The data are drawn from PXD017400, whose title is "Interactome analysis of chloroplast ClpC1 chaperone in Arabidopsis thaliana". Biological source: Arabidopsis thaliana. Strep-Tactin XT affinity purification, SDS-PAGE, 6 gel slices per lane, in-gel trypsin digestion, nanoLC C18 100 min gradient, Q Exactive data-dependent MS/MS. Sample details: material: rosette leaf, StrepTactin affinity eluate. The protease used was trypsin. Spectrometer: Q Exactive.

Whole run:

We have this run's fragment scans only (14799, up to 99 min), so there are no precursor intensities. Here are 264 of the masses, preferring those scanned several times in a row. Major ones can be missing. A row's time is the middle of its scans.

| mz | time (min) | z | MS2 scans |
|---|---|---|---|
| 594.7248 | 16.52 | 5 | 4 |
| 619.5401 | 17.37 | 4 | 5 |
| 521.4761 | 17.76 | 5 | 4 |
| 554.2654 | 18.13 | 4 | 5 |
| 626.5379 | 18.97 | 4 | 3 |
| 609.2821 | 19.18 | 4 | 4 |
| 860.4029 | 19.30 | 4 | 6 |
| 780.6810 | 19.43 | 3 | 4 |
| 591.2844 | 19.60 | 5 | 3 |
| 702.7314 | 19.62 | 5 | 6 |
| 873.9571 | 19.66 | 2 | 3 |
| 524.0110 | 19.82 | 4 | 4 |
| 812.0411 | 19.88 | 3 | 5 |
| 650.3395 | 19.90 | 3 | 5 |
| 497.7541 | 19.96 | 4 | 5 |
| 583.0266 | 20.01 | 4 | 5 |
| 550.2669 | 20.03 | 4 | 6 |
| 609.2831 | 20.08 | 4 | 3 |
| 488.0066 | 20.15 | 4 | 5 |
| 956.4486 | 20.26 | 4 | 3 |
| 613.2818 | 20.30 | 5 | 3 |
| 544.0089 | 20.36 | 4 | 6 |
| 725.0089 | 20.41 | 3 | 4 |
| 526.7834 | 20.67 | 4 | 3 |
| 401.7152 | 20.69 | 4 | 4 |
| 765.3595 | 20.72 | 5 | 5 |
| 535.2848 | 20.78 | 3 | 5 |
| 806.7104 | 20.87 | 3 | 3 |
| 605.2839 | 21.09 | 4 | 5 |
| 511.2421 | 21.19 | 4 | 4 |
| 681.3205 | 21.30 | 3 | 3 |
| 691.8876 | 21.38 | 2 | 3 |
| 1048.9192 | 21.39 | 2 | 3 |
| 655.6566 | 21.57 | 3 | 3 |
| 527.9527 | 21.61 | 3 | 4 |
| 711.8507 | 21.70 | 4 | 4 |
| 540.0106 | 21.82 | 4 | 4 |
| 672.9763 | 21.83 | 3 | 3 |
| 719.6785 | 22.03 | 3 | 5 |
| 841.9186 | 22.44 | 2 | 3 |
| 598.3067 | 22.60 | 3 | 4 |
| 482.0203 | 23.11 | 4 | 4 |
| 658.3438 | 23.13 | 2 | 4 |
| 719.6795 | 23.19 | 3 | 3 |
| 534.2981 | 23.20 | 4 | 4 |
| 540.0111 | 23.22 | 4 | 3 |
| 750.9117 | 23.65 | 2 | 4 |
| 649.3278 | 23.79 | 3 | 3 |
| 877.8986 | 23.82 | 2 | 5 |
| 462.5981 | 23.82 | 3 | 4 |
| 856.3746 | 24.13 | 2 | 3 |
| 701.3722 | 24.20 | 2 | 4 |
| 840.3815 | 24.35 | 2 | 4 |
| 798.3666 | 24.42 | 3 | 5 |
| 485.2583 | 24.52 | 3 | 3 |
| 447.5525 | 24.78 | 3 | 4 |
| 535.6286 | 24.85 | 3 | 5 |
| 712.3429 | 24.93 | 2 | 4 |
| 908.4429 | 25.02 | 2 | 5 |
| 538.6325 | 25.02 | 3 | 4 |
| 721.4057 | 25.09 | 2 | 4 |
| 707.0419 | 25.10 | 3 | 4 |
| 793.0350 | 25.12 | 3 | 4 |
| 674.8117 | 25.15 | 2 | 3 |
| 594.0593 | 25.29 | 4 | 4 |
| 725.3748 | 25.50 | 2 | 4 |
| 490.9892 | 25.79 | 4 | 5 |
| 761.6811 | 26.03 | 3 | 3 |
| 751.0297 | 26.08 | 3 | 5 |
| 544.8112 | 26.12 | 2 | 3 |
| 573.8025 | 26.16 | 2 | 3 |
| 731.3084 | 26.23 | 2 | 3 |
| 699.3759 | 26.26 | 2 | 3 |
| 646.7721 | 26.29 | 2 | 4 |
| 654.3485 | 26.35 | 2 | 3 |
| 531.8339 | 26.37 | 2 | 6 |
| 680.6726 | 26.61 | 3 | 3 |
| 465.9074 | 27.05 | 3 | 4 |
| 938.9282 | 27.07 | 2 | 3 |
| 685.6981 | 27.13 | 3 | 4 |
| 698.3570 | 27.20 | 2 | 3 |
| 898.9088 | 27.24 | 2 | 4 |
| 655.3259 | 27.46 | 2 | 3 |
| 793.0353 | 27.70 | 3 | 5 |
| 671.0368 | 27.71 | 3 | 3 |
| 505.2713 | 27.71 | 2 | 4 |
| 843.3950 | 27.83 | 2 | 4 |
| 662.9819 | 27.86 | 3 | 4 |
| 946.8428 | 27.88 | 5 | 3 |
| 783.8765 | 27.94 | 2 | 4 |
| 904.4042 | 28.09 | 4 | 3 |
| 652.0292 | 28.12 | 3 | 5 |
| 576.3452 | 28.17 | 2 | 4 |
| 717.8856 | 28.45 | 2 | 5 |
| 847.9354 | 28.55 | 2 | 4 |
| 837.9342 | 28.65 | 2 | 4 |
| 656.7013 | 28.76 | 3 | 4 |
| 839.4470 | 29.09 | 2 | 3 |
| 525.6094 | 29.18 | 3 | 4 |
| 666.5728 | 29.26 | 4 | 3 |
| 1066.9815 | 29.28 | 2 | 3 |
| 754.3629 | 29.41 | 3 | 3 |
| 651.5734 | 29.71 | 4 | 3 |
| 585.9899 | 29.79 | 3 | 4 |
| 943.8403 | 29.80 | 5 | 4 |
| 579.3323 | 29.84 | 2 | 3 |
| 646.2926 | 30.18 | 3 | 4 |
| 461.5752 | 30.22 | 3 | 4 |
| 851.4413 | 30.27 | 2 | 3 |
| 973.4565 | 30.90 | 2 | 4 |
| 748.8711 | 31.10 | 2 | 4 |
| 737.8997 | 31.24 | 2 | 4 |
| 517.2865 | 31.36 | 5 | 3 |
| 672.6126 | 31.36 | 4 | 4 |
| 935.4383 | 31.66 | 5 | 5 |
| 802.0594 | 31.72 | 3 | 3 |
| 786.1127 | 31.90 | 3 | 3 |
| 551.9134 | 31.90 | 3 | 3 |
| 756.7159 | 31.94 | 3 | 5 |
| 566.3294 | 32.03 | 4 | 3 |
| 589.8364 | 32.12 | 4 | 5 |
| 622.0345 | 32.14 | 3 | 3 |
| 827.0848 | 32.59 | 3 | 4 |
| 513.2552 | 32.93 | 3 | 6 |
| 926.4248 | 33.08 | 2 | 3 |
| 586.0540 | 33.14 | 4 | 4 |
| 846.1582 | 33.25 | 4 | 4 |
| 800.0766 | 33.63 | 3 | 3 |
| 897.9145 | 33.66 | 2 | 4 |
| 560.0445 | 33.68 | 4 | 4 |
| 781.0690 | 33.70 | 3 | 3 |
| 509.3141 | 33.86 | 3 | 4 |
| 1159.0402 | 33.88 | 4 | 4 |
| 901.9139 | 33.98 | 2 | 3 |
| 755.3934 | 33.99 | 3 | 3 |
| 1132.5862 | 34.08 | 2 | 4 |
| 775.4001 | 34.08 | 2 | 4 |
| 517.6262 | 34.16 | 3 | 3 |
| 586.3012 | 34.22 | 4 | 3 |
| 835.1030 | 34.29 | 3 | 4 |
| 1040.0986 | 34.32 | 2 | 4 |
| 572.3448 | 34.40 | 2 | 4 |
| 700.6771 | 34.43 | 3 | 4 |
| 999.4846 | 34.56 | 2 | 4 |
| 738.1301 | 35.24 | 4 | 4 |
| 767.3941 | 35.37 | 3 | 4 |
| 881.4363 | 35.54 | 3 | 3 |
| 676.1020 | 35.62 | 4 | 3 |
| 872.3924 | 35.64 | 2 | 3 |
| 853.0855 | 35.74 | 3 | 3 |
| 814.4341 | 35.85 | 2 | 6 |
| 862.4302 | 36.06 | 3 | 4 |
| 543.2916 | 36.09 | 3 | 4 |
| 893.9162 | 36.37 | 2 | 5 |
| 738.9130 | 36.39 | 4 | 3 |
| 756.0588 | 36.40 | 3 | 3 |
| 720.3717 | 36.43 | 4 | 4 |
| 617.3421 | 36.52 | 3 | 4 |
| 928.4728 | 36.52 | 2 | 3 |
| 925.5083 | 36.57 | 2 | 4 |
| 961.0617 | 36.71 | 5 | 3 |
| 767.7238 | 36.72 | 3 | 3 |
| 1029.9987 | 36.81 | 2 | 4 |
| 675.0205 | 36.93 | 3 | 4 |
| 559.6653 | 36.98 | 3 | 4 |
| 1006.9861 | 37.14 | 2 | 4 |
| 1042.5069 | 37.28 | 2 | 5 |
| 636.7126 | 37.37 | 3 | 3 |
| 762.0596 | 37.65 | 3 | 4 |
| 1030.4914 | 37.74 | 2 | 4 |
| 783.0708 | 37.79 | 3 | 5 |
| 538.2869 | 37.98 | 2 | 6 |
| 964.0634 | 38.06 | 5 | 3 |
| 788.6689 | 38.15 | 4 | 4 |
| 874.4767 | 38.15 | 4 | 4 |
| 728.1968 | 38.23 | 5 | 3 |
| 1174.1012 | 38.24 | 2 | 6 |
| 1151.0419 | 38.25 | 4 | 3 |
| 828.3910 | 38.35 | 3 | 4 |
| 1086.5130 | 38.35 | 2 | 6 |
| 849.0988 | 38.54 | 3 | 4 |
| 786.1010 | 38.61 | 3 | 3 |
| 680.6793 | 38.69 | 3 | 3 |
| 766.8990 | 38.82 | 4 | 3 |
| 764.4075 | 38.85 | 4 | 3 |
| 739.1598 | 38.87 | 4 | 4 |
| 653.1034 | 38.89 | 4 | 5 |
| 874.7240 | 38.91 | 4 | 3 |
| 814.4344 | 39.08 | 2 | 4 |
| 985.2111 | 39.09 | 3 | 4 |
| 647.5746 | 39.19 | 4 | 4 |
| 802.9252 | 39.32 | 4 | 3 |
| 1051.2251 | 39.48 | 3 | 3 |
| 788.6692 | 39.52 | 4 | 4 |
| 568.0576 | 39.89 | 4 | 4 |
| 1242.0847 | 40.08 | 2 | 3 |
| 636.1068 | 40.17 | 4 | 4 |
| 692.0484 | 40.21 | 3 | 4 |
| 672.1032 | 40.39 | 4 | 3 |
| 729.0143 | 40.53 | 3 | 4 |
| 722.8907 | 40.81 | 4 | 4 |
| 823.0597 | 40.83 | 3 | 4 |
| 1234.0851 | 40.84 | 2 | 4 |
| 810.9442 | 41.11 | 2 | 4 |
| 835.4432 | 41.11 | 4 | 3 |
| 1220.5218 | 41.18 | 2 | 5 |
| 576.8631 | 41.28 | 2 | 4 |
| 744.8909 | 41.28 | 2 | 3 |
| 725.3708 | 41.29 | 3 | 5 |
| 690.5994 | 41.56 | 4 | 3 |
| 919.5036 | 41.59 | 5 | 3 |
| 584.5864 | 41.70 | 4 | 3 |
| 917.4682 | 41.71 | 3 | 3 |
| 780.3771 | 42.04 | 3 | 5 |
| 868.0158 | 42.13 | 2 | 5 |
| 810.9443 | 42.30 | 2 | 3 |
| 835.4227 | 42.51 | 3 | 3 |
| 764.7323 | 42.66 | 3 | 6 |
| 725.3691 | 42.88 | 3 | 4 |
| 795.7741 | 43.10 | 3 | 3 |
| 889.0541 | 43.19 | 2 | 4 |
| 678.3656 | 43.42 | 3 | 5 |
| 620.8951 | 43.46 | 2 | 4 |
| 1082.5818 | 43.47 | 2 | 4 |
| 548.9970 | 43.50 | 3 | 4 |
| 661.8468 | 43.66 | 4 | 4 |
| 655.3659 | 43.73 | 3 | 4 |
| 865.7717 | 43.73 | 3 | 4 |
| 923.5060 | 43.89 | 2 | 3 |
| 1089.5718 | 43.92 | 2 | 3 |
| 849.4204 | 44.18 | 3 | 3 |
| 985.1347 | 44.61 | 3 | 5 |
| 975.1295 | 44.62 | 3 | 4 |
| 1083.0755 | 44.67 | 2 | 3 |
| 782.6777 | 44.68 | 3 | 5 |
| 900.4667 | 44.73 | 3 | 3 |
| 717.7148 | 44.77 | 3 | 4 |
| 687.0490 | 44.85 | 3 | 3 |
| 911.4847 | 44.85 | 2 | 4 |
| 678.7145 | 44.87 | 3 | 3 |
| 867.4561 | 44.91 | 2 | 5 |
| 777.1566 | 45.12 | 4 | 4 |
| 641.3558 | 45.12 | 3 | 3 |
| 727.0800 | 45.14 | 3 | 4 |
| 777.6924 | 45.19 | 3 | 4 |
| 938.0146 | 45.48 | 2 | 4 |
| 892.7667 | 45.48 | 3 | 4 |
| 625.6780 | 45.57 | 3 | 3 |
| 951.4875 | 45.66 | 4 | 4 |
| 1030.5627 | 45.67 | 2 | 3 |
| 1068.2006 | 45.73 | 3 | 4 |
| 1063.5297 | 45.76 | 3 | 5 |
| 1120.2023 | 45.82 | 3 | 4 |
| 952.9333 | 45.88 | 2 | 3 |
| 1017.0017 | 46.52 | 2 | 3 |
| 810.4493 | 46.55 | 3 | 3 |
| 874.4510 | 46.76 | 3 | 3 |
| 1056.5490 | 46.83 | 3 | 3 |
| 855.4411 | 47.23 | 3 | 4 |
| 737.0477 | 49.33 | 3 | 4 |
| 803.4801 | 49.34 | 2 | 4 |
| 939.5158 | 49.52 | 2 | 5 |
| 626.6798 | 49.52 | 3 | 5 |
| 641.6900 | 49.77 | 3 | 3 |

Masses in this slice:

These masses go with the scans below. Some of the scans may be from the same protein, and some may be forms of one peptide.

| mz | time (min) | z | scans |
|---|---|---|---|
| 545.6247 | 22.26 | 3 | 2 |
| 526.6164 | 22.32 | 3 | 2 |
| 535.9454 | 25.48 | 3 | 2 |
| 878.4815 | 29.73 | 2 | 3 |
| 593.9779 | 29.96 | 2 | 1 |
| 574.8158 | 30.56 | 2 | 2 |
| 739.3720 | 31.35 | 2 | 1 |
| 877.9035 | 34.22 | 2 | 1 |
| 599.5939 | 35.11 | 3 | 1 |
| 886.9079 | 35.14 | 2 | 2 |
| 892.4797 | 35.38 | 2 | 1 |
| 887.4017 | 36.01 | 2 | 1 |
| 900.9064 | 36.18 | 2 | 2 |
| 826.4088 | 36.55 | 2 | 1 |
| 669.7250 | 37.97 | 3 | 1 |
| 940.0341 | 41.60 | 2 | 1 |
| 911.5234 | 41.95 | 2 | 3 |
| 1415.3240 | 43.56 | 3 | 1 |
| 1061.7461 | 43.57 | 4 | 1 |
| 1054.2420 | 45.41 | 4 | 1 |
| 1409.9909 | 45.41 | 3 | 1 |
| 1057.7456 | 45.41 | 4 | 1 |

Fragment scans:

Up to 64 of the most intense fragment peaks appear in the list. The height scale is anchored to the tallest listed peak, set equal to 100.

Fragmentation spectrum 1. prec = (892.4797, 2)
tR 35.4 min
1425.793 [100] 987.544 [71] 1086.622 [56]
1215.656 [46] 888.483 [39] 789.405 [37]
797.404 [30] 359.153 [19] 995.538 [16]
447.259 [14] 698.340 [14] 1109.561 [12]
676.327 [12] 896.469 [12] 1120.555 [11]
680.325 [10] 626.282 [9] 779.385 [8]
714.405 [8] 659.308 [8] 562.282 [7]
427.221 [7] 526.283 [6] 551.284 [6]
Marked peaks:
y14: 1425.793
y10: 987.544
y11: 1086.622
y12: 1215.656
y9: 888.483
y8: 789.405
b7: 797.404
b3: 359.153
b9: 995.538
y5: 447.259
b6: 698.340
y7: 676.327
b8: 896.469
b6-H2O: 680.325
b7-H2O: 779.385
y7-NH3: 659.308
y6: 562.282
int(SPLE): 427.221
b5-H2O: 551.284
Match: (fo)-KDSPLEVVVLNDSGGVK, 85%
Source protein: Glyceraldehyde-3-phosphate dehydrogenase GAPB, chloroplastic (GAPB, P25857)

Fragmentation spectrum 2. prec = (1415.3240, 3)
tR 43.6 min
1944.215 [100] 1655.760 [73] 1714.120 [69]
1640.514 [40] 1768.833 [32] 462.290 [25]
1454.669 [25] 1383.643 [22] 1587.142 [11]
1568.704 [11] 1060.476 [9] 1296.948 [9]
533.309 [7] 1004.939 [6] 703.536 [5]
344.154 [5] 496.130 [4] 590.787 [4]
Marked peaks:
y15: 1655.760
y16: 1768.833
y13: 1454.669
y12: 1383.643
y14: 1568.704
y5: 533.309
Match: GADIPTYVM(ox)GVNEQDYGHDVANIISNASC(cam)TTNC(pam)LAPFAK, 35%
Source protein: Glyceraldehyde-3-phosphate dehydrogenase GAPB, chloroplastic (GAPB, P25857), if the peptide is right

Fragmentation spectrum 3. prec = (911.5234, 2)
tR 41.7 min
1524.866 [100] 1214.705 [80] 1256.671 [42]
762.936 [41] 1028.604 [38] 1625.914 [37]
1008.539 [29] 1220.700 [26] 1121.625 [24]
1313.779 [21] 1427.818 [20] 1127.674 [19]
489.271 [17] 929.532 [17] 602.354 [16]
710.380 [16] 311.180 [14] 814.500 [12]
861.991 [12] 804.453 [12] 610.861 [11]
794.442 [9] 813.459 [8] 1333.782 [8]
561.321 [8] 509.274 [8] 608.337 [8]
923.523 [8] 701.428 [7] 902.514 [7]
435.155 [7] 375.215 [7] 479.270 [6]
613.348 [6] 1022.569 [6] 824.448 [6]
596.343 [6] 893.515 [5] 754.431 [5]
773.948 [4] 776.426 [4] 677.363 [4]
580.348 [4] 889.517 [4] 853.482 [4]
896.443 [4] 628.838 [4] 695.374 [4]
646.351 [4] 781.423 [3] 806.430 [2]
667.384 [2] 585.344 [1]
Marked peaks:
y14: 1524.866
y11: 1214.705
y14++: 762.936
y9: 1028.604
y15: 1625.914
b10: 1008.539
b12: 1220.700
b11: 1121.625
y12: 1313.779
y13: 1427.818
y10: 1127.674
y4: 489.271
y8: 929.532
y5: 602.354
y7: 814.500
y16++: 861.991
y15-H2O++: 804.453
b8: 794.442
y15++: 813.459
b13: 1333.782
b5: 509.274
b6: 608.337
y6: 701.428
prec-H2O++: 902.514
int(PNVSVV): 596.343
b9: 893.515
y14-NH3++: 754.431
b8-H2O: 776.426
b7-H2O: 677.363
a6: 580.348
y16-NH3++: 853.482
b7: 695.374
a7: 667.384
Match: VPTPNVSVVDLVINVEK, 99%
Source protein: Glyceraldehyde-3-phosphate dehydrogenase GAPB, chloroplastic (GAPB, P25857)

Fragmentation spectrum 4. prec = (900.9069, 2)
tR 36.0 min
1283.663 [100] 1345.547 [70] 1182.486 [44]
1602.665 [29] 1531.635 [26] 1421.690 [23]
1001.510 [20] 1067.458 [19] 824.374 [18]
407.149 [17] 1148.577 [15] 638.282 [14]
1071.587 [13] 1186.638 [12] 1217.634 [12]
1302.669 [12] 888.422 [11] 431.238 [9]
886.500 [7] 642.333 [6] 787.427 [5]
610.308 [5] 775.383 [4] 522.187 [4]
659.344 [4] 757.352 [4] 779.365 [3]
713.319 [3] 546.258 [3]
Marked peaks:
y10: 1345.547
y9: 1182.486
y12: 1602.665
y11: 1531.635
y8: 1067.458
y6: 824.374
int(YDNE): 522.187
Match: VVAWYDNEWGYS(fo)QR, 80%
Source protein: Glyceraldehyde-3-phosphate dehydrogenase GAPB, chloroplastic (GAPB, P25857), if the peptide is right

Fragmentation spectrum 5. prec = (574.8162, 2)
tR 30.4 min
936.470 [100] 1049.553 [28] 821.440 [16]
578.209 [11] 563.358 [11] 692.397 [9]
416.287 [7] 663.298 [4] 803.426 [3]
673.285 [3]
Marked peaks:
y8: 936.470
y9: 1049.553
y7: 821.440
y5: 563.358
y6: 692.397
y4: 416.287
y7-H2O: 803.426
Match: VLDEEFGIVK, 99%
Source protein: Glyceraldehyde-3-phosphate dehydrogenase GAPB, chloroplastic (GAPB, P25857)

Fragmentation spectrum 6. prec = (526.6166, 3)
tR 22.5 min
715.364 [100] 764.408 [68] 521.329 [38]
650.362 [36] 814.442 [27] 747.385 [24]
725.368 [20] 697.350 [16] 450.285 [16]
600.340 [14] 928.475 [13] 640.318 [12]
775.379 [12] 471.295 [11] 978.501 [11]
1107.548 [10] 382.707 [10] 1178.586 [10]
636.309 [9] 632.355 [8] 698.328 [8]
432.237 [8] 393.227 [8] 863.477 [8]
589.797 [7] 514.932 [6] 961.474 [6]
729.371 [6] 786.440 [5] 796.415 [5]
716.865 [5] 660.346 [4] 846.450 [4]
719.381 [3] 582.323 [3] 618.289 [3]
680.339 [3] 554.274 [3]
Marked peaks:
b7: 715.364
y6: 764.408
y4: 521.329
y5: 650.362
b8: 814.442
y6-NH3: 747.385
y13++: 725.368
b7-H2O: 697.350
y3: 450.285
b6: 600.340
b9: 928.475
y11++: 640.318
b5: 471.295
y8: 978.501
y9: 1107.548
y6++: 382.707
y10: 1178.586
y5-H2O: 632.355
b7-NH3: 698.328
y7++: 432.237
y7: 863.477
y10++: 589.797
y8-NH3: 961.474
a8: 786.440
b8-H2O: 796.415
y13-NH3++: 716.865
y7-NH3: 846.450
b6-H2O: 582.323
y9++: 554.274
Match: KGLTAEDVNEAFRK, 99%
Source protein: Glyceraldehyde-3-phosphate dehydrogenase GAPB, chloroplastic (GAPB, P25857)

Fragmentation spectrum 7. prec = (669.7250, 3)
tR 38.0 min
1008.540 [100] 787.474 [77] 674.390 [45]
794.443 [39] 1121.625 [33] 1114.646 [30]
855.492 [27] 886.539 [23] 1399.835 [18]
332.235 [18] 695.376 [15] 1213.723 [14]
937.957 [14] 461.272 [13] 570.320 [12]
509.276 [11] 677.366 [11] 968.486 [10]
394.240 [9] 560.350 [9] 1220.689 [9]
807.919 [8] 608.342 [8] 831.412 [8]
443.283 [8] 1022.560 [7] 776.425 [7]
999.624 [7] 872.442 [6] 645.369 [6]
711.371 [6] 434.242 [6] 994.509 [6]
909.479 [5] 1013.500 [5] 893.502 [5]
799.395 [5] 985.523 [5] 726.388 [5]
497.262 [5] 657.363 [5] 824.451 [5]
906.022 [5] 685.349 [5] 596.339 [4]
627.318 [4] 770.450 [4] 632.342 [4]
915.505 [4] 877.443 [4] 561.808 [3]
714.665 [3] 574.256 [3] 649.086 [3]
Relative to scan 3, this peptide measures about 185.12 Da heavier. Shared peaks include that scan's b5, b6, b7, b8, b9, b10, b11 and b12. Moved by the same mass: scan 3's y4 to 674.390 (y5 here), y5 to 787.474 (y6 here), y6 to 886.539 (y7 here), y7 to 999.624 (y8 here), y8 to 1114.646 (y9 here).
Marked peaks:
b10: 1008.540
y6: 787.474
y5: 674.390
b8: 794.443
b11: 1121.625
y9: 1114.646
y15++: 855.492
y7: 886.539
y12: 1399.835
y2: 332.235
b7: 695.376
y10: 1213.723
y3: 461.272
b5: 509.276
b7-H2O: 677.366
y6++: 394.240
y4: 560.350
b12: 1220.689
b6: 608.342
b8-H2O: 776.425
y8: 999.624
b9: 893.502
y5-NH3: 657.363
y16++: 906.022
int(PNVSVV): 596.339
y6-NH3: 770.450
Match: VPTPNVSVVDLVINVEK(cam)K, 60%; else VPTPNVSVVDLVINVEKK(cam), 5%
Localization is not certain.
Source protein: Glyceraldehyde-3-phosphate dehydrogenase GAPB, chloroplastic (GAPB, P25857), if the peptide is right

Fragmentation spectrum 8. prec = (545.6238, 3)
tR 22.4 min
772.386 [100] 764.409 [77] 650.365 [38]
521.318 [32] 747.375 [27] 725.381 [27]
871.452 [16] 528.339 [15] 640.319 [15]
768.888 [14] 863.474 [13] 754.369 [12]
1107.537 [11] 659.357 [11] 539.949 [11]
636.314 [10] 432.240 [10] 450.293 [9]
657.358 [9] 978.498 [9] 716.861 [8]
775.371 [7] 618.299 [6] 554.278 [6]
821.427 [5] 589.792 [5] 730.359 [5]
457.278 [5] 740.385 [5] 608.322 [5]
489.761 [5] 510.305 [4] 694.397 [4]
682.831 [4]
Marked peaks:
b7: 772.386
y6: 764.409
y5: 650.365
y4: 521.318
y6-NH3: 747.375
y13++: 725.381
b8: 871.452
y11++: 640.319
y7: 863.474
b7-H2O: 754.369
y9: 1107.537
prec-NH3+++: 539.949
y7++: 432.240
b6: 657.358
y8: 978.498
y13-NH3++: 716.861
y9++: 554.278
y10++: 589.792
b4: 457.278
y8++: 489.761
b5-H2O: 510.305
Match: (cam)-KGLTAEDVNEAFRK, 40%; else K(cam)GLTAEDVNEAFRK, 30%
Localization is not certain.
Source protein: Glyceraldehyde-3-phosphate dehydrogenase GAPB, chloroplastic (GAPB, P25857), if the peptide is right

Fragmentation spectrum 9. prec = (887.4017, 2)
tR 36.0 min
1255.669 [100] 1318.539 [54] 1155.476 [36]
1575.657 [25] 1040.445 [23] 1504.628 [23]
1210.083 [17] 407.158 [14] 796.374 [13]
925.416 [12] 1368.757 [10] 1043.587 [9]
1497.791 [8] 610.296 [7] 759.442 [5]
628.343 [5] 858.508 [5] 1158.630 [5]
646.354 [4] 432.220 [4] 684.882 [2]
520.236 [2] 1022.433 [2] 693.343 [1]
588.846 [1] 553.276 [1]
Marked peaks:
y10: 1318.539
y9: 1155.476
y12: 1575.657
y8: 1040.445
y11: 1504.628
y6: 796.374
y7: 925.416
y5: 610.296
y8-H2O: 1022.433
y4: 553.276
Match: VVAWYDN(deam)EWGYSQR, 99%
Source protein: Glyceraldehyde-3-phosphate dehydrogenase GAPB, chloroplastic (GAPB, P25857)

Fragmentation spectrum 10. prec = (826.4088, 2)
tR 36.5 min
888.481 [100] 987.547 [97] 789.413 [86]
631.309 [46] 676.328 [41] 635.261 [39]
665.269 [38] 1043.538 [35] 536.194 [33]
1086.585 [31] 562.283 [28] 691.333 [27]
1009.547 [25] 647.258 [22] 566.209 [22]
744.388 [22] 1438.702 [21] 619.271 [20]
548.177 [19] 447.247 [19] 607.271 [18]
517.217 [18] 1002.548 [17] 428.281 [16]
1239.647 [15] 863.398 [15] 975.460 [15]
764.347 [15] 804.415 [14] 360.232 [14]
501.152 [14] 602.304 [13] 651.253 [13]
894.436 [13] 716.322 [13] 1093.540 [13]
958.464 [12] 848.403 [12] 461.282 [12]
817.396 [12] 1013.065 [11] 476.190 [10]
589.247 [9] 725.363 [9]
Marked peaks:
y9: 888.481
y10: 987.547
y8: 789.413
y7: 676.328
b6: 665.269
y6: 562.283
b6-H2O: 647.258
b5: 566.209
y5: 447.247
b8: 863.398
b7: 764.347
b9-H2O: 958.464
prec-H2O++: 817.396
Match: DSPLEVVVLNDSGGVK and an aluminium ion in place of three protons (+23.958 Da), position not fixed by the fragments, 40%
Source protein: Glyceraldehyde-3-phosphate dehydrogenase GAPB, chloroplastic (GAPB, P25857), if the peptide is right

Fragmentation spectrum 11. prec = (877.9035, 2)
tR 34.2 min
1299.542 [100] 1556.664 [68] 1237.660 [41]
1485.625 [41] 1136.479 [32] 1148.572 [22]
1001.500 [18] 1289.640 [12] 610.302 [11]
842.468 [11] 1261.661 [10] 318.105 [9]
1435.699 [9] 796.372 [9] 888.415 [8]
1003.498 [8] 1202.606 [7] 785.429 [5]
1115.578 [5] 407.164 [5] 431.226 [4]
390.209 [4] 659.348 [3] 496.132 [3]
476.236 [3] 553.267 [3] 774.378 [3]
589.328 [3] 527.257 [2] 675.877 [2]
Against scan 9, the neutral mass is about 19.00 Da lighter. The peaks in common include that scan's y4, y5 and y6. Moved by the same mass: scan 9's y9 to 1136.479, y10 to 1299.542, y11 to 1485.625, y12 to 1556.664.
Marked peaks:
y10: 1299.542
y12: 1556.664
y11: 1485.625
y9: 1136.479
y5: 610.302
y6: 796.372
y3: 390.209
y4: 553.267
Match: VVAWYD(-h2o)NEWGYSQR, 65%; else VVAWYDNE(-h2o)WGYSQR, 25%
Localization is not certain.
Source protein: Glyceraldehyde-3-phosphate dehydrogenase GAPB, chloroplastic (GAPB, P25857)

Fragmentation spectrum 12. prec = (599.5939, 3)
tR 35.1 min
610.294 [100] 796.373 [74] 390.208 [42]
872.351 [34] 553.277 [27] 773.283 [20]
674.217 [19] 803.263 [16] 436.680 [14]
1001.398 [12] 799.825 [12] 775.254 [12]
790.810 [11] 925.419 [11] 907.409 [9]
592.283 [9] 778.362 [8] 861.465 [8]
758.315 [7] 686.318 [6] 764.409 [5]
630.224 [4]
Relative to scan 9, this peptide measures about 22.97 Da heavier. Recurring here: scan 9's y4, y5, y6 and y7.
Marked peaks:
y5: 610.294
y6: 796.373
y3: 390.208
b7: 872.351
y4: 553.277
b8: 1001.398
y12++: 799.825
y12-H2O++: 790.810
y7: 925.419
y7-H2O: 907.409
y5-H2O: 592.283
y6-H2O: 778.362
b6: 758.315
Match: VVAWYDNEWGYSQR plus an aluminium ion in place of three protons (+23.958 Da), site not determined, 90%
Source protein: Glyceraldehyde-3-phosphate dehydrogenase GAPB, chloroplastic (GAPB, P25857)

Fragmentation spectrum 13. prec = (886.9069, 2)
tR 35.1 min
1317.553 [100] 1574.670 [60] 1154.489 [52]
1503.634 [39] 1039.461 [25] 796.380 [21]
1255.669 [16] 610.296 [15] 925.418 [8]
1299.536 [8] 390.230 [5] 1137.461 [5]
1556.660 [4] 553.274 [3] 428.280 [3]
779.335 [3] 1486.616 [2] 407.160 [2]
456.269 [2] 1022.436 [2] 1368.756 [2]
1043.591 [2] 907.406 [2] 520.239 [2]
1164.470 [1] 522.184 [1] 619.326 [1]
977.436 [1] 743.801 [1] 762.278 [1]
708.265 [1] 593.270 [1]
Relative to scan 9, this peptide measures about 0.99 Da lighter. Shared peaks include that scan's y4, y5, y6 and y7. Shifted by that mass: scan 9's y8 to 1039.461, y9 to 1154.489, y10 to 1317.553, y11 to 1503.634, y12 to 1574.670.
Marked peaks:
y10: 1317.553
y12: 1574.670
y9: 1154.489
y11: 1503.634
y8: 1039.461
y6: 796.380
y5: 610.296
y7: 925.418
y10-H2O: 1299.536
y9-NH3: 1137.461
y12-H2O: 1556.660
y4: 553.274
y11-NH3: 1486.616
y8-NH3: 1022.436
y7-H2O: 907.406
y8++: 520.239
int(YDNE): 522.184
b5: 619.326
b8: 977.436
y11-NH3++: 743.801
y5-NH3: 593.270
Match: VVAWYDNEWGYSQR, 99%
Source protein: Glyceraldehyde-3-phosphate dehydrogenase GAPB, chloroplastic (GAPB, P25857)

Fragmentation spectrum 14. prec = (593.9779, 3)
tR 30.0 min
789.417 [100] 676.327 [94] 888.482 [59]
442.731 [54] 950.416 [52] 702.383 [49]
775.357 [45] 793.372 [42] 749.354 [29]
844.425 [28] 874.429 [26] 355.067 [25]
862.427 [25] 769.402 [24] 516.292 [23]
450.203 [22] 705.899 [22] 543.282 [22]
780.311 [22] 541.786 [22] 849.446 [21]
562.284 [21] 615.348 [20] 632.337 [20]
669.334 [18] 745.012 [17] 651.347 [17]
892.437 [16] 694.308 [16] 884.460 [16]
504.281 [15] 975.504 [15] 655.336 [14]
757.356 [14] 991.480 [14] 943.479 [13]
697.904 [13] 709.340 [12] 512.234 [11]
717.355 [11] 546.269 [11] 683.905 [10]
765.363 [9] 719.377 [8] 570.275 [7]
Marked peaks:
y8: 789.417
y7: 676.327
y9: 888.482
b7-H2O: 775.357
b7: 793.372
b8-H2O: 874.429
y6: 562.284
b8: 892.437
b6: 694.308
Match: KDSPLEVVVLNDSGGVK, carrying an aluminium ion in place of three protons (+23.958 Da) at an undetermined site, 40%
Source protein: Glyceraldehyde-3-phosphate dehydrogenase GAPB, chloroplastic (GAPB, P25857), if the peptide is right

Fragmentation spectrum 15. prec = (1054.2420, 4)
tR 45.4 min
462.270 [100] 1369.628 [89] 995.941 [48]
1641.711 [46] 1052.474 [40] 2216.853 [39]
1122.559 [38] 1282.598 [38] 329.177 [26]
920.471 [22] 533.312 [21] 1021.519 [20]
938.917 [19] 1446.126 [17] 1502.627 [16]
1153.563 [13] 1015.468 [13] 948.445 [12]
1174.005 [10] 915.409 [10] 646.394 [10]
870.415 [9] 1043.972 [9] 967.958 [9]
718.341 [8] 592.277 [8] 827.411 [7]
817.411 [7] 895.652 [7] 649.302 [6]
Marked peaks:
y4: 462.270
y12: 1369.628
y15: 1641.711
y10: 1122.559
y11: 1282.598
y8: 920.471
y5: 533.312
y9: 1021.519
b9: 948.445
b22++: 1174.005
y6: 646.394
b7: 718.341
int(PTYVM): 592.277
b8: 817.411
int(PTYVMG): 649.302
Match: GADIPTYVMGVNEQDYGHDVANIISNASC(cam)TTNC(cam)LAPFAK, 90%
Source protein: Glyceraldehyde-3-phosphate dehydrogenase GAPB, chloroplastic (GAPB, P25857)

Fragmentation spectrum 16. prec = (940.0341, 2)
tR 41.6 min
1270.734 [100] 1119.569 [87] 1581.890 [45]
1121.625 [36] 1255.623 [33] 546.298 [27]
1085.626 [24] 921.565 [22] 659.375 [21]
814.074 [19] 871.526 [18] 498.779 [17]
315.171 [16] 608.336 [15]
Marked peaks:
y14: 1581.890
b11: 1121.625
y9: 1085.626
y5: 659.375
y7: 871.526
y2-H2O: 315.171
b6: 608.336
Match: VPTPNVSVVDLVINVE(cam)K, 30%; else VPTPNVSVVDLVINVEK(cam), 10%
Localization is not certain.
Source protein: Glyceraldehyde-3-phosphate dehydrogenase GAPB, chloroplastic (GAPB, P25857), if the peptide is right

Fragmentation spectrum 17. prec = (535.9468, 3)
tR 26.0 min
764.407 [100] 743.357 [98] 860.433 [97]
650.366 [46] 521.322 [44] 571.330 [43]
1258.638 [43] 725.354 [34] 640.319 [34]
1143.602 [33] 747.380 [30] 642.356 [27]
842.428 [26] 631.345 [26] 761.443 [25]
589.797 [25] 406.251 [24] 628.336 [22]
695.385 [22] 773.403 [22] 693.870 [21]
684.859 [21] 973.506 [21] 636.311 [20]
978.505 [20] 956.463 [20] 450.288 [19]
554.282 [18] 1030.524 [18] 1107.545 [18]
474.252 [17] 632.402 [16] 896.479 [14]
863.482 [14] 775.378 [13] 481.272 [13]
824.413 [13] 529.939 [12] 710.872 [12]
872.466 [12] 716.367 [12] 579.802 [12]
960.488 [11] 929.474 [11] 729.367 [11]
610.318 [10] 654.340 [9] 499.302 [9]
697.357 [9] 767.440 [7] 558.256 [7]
Compared with scan 6, the neutral mass is about 27.99 Da heavier. Recurring here: scan 6's y5, y6, y7, y8, y9, y9++, y10++ and y11++. Shifted by that mass: that scan's b6 to 628.336, b7 to 743.357, b8 to 842.428, b9 to 956.463.
Marked peaks:
y6: 764.407
b7: 743.357
y5: 650.366
y4: 521.322
b7-H2O: 725.354
y11++: 640.319
y6-NH3: 747.380
b8: 842.428
y10++: 589.797
b6: 628.336
y8: 978.505
b9: 956.463
y3: 450.288
y9++: 554.282
y9: 1107.545
y7: 863.482
b5-H2O: 481.272
b8-H2O: 824.413
prec-H2O+++: 529.939
y13-H2O++: 716.367
y8-H2O: 960.488
b6-H2O: 610.318
Match: (fo)-KGLTAEDVNEAFRK, 80%
Source protein: Glyceraldehyde-3-phosphate dehydrogenase GAPB, chloroplastic (GAPB, P25857), if the peptide is right

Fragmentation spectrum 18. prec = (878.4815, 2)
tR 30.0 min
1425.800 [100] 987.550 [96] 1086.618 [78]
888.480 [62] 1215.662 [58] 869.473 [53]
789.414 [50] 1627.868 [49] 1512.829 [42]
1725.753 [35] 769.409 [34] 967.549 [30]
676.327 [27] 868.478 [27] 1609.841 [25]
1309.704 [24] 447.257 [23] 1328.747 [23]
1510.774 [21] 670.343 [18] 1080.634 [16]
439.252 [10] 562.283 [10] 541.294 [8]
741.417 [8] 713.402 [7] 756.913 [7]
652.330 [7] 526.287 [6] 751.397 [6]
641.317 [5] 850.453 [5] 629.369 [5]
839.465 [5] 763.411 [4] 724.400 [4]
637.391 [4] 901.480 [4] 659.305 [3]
Against scan 1, this peptide measures about 28.00 Da lighter. The peaks in common include that scan's y6, y7, y8, y9, y10, y11, y12 and y14. Shifted by that mass: that scan's b6 to 670.343, b7 to 769.409, b8 to 868.478, b9 to 967.549.
Marked peaks:
y14: 1425.800
y10: 987.550
y11: 1086.618
y9: 888.480
y12: 1215.662
prec-H2O++: 869.473
y8: 789.414
y16: 1627.868
y15: 1512.829
b7: 769.409
b9: 967.549
y7: 676.327
b8: 868.478
b16: 1609.841
b12: 1309.704
y5: 447.257
y13: 1328.747
b15: 1510.774
b6: 670.343
b10: 1080.634
y6: 562.283
b5: 541.294
a7: 741.417
y14++: 713.402
y15++: 756.913
b6-H2O: 652.330
b7-H2O: 751.397
int(PLEVVV): 637.391
y7-NH3: 659.305
Match: KDSPLEVVVLNDSGGVK, 99%
Source protein: Glyceraldehyde-3-phosphate dehydrogenase GAPB, chloroplastic (GAPB, P25857)

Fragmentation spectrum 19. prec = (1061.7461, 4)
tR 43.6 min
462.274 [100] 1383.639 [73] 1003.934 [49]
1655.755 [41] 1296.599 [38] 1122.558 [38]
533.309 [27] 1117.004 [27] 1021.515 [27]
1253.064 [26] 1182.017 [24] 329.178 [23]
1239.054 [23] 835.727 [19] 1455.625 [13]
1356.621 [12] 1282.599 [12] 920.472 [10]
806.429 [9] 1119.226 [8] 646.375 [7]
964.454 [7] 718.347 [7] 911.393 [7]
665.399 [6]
Marked peaks:
y4: 462.274
y12: 1383.639
y15: 1655.755
y11: 1296.599
y10: 1122.558
y5: 533.309
y9: 1021.515
b22++: 1182.017
y8: 920.472
y7: 806.429
b9: 964.454
b7: 718.347
Match: GADIPTYVM(ox)GVNEQDYGHDVANIISNASC(pam)TTNC(cam)LAPFAK, 40%
Source protein: Glyceraldehyde-3-phosphate dehydrogenase GAPB, chloroplastic (GAPB, P25857), if the peptide is right

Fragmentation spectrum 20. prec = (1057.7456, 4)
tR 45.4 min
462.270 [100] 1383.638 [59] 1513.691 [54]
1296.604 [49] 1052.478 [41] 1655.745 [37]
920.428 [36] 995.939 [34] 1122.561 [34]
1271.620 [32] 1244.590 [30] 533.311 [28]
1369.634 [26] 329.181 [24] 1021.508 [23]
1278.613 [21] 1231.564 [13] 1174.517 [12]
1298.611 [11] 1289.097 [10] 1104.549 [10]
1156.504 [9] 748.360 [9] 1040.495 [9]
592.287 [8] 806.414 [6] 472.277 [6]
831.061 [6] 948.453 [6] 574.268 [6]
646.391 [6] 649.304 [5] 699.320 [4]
Marked peaks:
y4: 462.270
y12: 1383.638
y11: 1296.604
y15: 1655.745
y10: 1122.561
y5: 533.311
y9: 1021.508
b11: 1104.549
y7: 806.414
b9: 948.453
y6: 646.391
int(PTYVMG): 649.304
Match: GADIPTYVMGVNEQDYGHDVANIISNASC(pam)TTNC(cam)LAPFAK, 40%
Source protein: Glyceraldehyde-3-phosphate dehydrogenase GAPB, chloroplastic (GAPB, P25857), if the peptide is right

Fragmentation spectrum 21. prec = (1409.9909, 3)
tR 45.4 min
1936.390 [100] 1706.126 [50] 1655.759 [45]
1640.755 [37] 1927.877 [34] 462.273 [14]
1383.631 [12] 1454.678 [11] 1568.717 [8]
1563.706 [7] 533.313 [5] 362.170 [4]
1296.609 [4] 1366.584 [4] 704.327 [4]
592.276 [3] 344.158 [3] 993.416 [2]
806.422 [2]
Marked peaks:
y35++: 1936.390
y15: 1655.759
y30++: 1640.755
y35-NH3++: 1927.877
y4: 462.273
y12: 1383.631
y13: 1454.678
y14: 1568.717
y5: 533.313
int(PTY): 362.170
y11: 1296.609
int(PTYVM): 592.276
int(PTY-H2O): 344.158
y7: 806.422
Match: GADIPTYVMGVNEQDYGHDVANIISNASC(pam)TTNC(cam)LAPFAK, 35%
Source protein: Glyceraldehyde-3-phosphate dehydrogenase GAPB, chloroplastic (GAPB, P25857), if the peptide is right

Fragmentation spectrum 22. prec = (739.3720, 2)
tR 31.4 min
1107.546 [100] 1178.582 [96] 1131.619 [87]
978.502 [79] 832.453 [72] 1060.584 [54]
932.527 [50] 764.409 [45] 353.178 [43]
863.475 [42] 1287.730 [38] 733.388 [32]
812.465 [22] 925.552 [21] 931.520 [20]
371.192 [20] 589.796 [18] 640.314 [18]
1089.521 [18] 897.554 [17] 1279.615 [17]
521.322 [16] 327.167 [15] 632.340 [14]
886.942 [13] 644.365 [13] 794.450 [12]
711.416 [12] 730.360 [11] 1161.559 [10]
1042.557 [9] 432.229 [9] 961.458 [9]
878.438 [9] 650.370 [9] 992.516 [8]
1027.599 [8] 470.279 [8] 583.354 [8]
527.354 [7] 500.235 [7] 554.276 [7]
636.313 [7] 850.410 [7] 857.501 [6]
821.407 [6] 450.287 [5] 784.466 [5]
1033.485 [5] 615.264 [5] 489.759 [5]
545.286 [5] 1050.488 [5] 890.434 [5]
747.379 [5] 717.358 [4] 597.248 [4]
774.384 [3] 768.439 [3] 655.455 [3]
Against scan 6, this peptide measures about 100.10 Da lighter. The peaks in common include that scan's y6, y7, y8, y9, y9++, y10, y10++ and y11++. Moved by the same mass: scan 6's b5 to 371.192 (b4 here), b6 to 500.235 (b5 here), b7 to 615.264 (b6 here).
Marked peaks:
y9: 1107.546
y10: 1178.582
y8: 978.502
y6: 764.409
b4-H2O: 353.178
y7: 863.475
b4: 371.192
y10++: 589.796
y11++: 640.314
y9-H2O: 1089.521
y11: 1279.615
y4: 521.322
prec-H2O++: 730.360
y10-NH3: 1161.559
y5: 650.370
b5: 500.235
y9++: 554.276
y3: 450.287
b6: 615.264
y8++: 489.759
y6-NH3: 747.379
b6-H2O: 597.248
Match: (fo)-GLTAEDVNEAFRK, 85%
Source protein: Glyceraldehyde-3-phosphate dehydrogenase GAPB, chloroplastic (GAPB, P25857)

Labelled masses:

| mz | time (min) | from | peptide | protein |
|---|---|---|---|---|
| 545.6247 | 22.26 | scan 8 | (cam)-KGLTAEDVNEAFRK (only a guess) | GAPB, if the peptide is right |
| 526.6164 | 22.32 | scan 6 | KGLTAEDVNEAFRK | GAPB |
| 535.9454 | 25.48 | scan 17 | (fo)-KGLTAEDVNEAFRK (uncertain) | GAPB, if the peptide is right |
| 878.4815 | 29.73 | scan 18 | KDSPLEVVVLNDSGGVK | GAPB |
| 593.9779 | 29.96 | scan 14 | KDSPLEVVVLNDSGGVK with an aluminium ion in place of three protons (+23.958 Da); the site is not settled (only a guess) | GAPB, if the peptide is right |
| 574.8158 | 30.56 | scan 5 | VLDEEFGIVK | GAPB |
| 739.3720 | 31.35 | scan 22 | (fo)-GLTAEDVNEAFRK | GAPB |
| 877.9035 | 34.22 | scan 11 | VVAWYD(-h2o)NEWGYSQR (site uncertain) | GAPB |
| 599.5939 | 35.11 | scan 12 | VVAWYDNEWGYSQR plus an aluminium ion in place of three protons (+23.958 Da), site not determined | GAPB |
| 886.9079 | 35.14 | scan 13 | VVAWYDNEWGYSQR | GAPB |
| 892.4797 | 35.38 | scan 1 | (fo)-KDSPLEVVVLNDSGGVK | GAPB |
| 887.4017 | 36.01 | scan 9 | VVAWYDN(deam)EWGYSQR | GAPB |
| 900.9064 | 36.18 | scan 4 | VVAWYDNEWGYS(fo)QR (uncertain) | GAPB, if the peptide is right |
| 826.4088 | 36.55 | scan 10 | DSPLEVVVLNDSGGVK with an aluminium ion in place of three protons (+23.958 Da); the site is not settled (only a guess) | GAPB, if the peptide is right |
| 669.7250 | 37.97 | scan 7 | VPTPNVSVVDLVINVEK(cam)K (uncertain) | GAPB, if the peptide is right |
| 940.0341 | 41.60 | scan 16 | VPTPNVSVVDLVINVE(cam)K (only a guess) | GAPB, if the peptide is right |
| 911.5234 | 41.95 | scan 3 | VPTPNVSVVDLVINVEK | GAPB |
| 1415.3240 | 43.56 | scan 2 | GADIPTYVM(ox)GVNEQDYGHDVANIISNASC(cam)TTNC(pam)LAPFAK (only a guess) | GAPB, if the peptide is right |
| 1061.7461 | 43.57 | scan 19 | GADIPTYVM(ox)GVNEQDYGHDVANIISNASC(pam)TTNC(cam)LAPFAK (only a guess) | GAPB, if the peptide is right |
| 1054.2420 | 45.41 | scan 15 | GADIPTYVMGVNEQDYGHDVANIISNASC(cam)TTNC(cam)LAPFAK | GAPB |
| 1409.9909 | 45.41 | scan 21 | GADIPTYVMGVNEQDYGHDVANIISNASC(pam)TTNC(cam)LAPFAK (only a guess) | GAPB, if the peptide is right |
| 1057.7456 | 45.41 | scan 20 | GADIPTYVMGVNEQDYGHDVANIISNASC(pam)TTNC(cam)LAPFAK (only a guess) | GAPB, if the peptide is right |

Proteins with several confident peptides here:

- Scans 1, 3, 5, 6, 9, 11, 12, 13, 15, 18 and 22: 7 peptides of Glyceraldehyde-3-phosphate dehydrogenase GAPB, chloroplastic (GAPB, P25857). These scans cover residues 104-120, 207-255, 317-347 and 393-406 of its 447 residues. Scans 2, 4, 7, 8, 10, 14, 16, 17, 19, 20 and 21 may belong here too.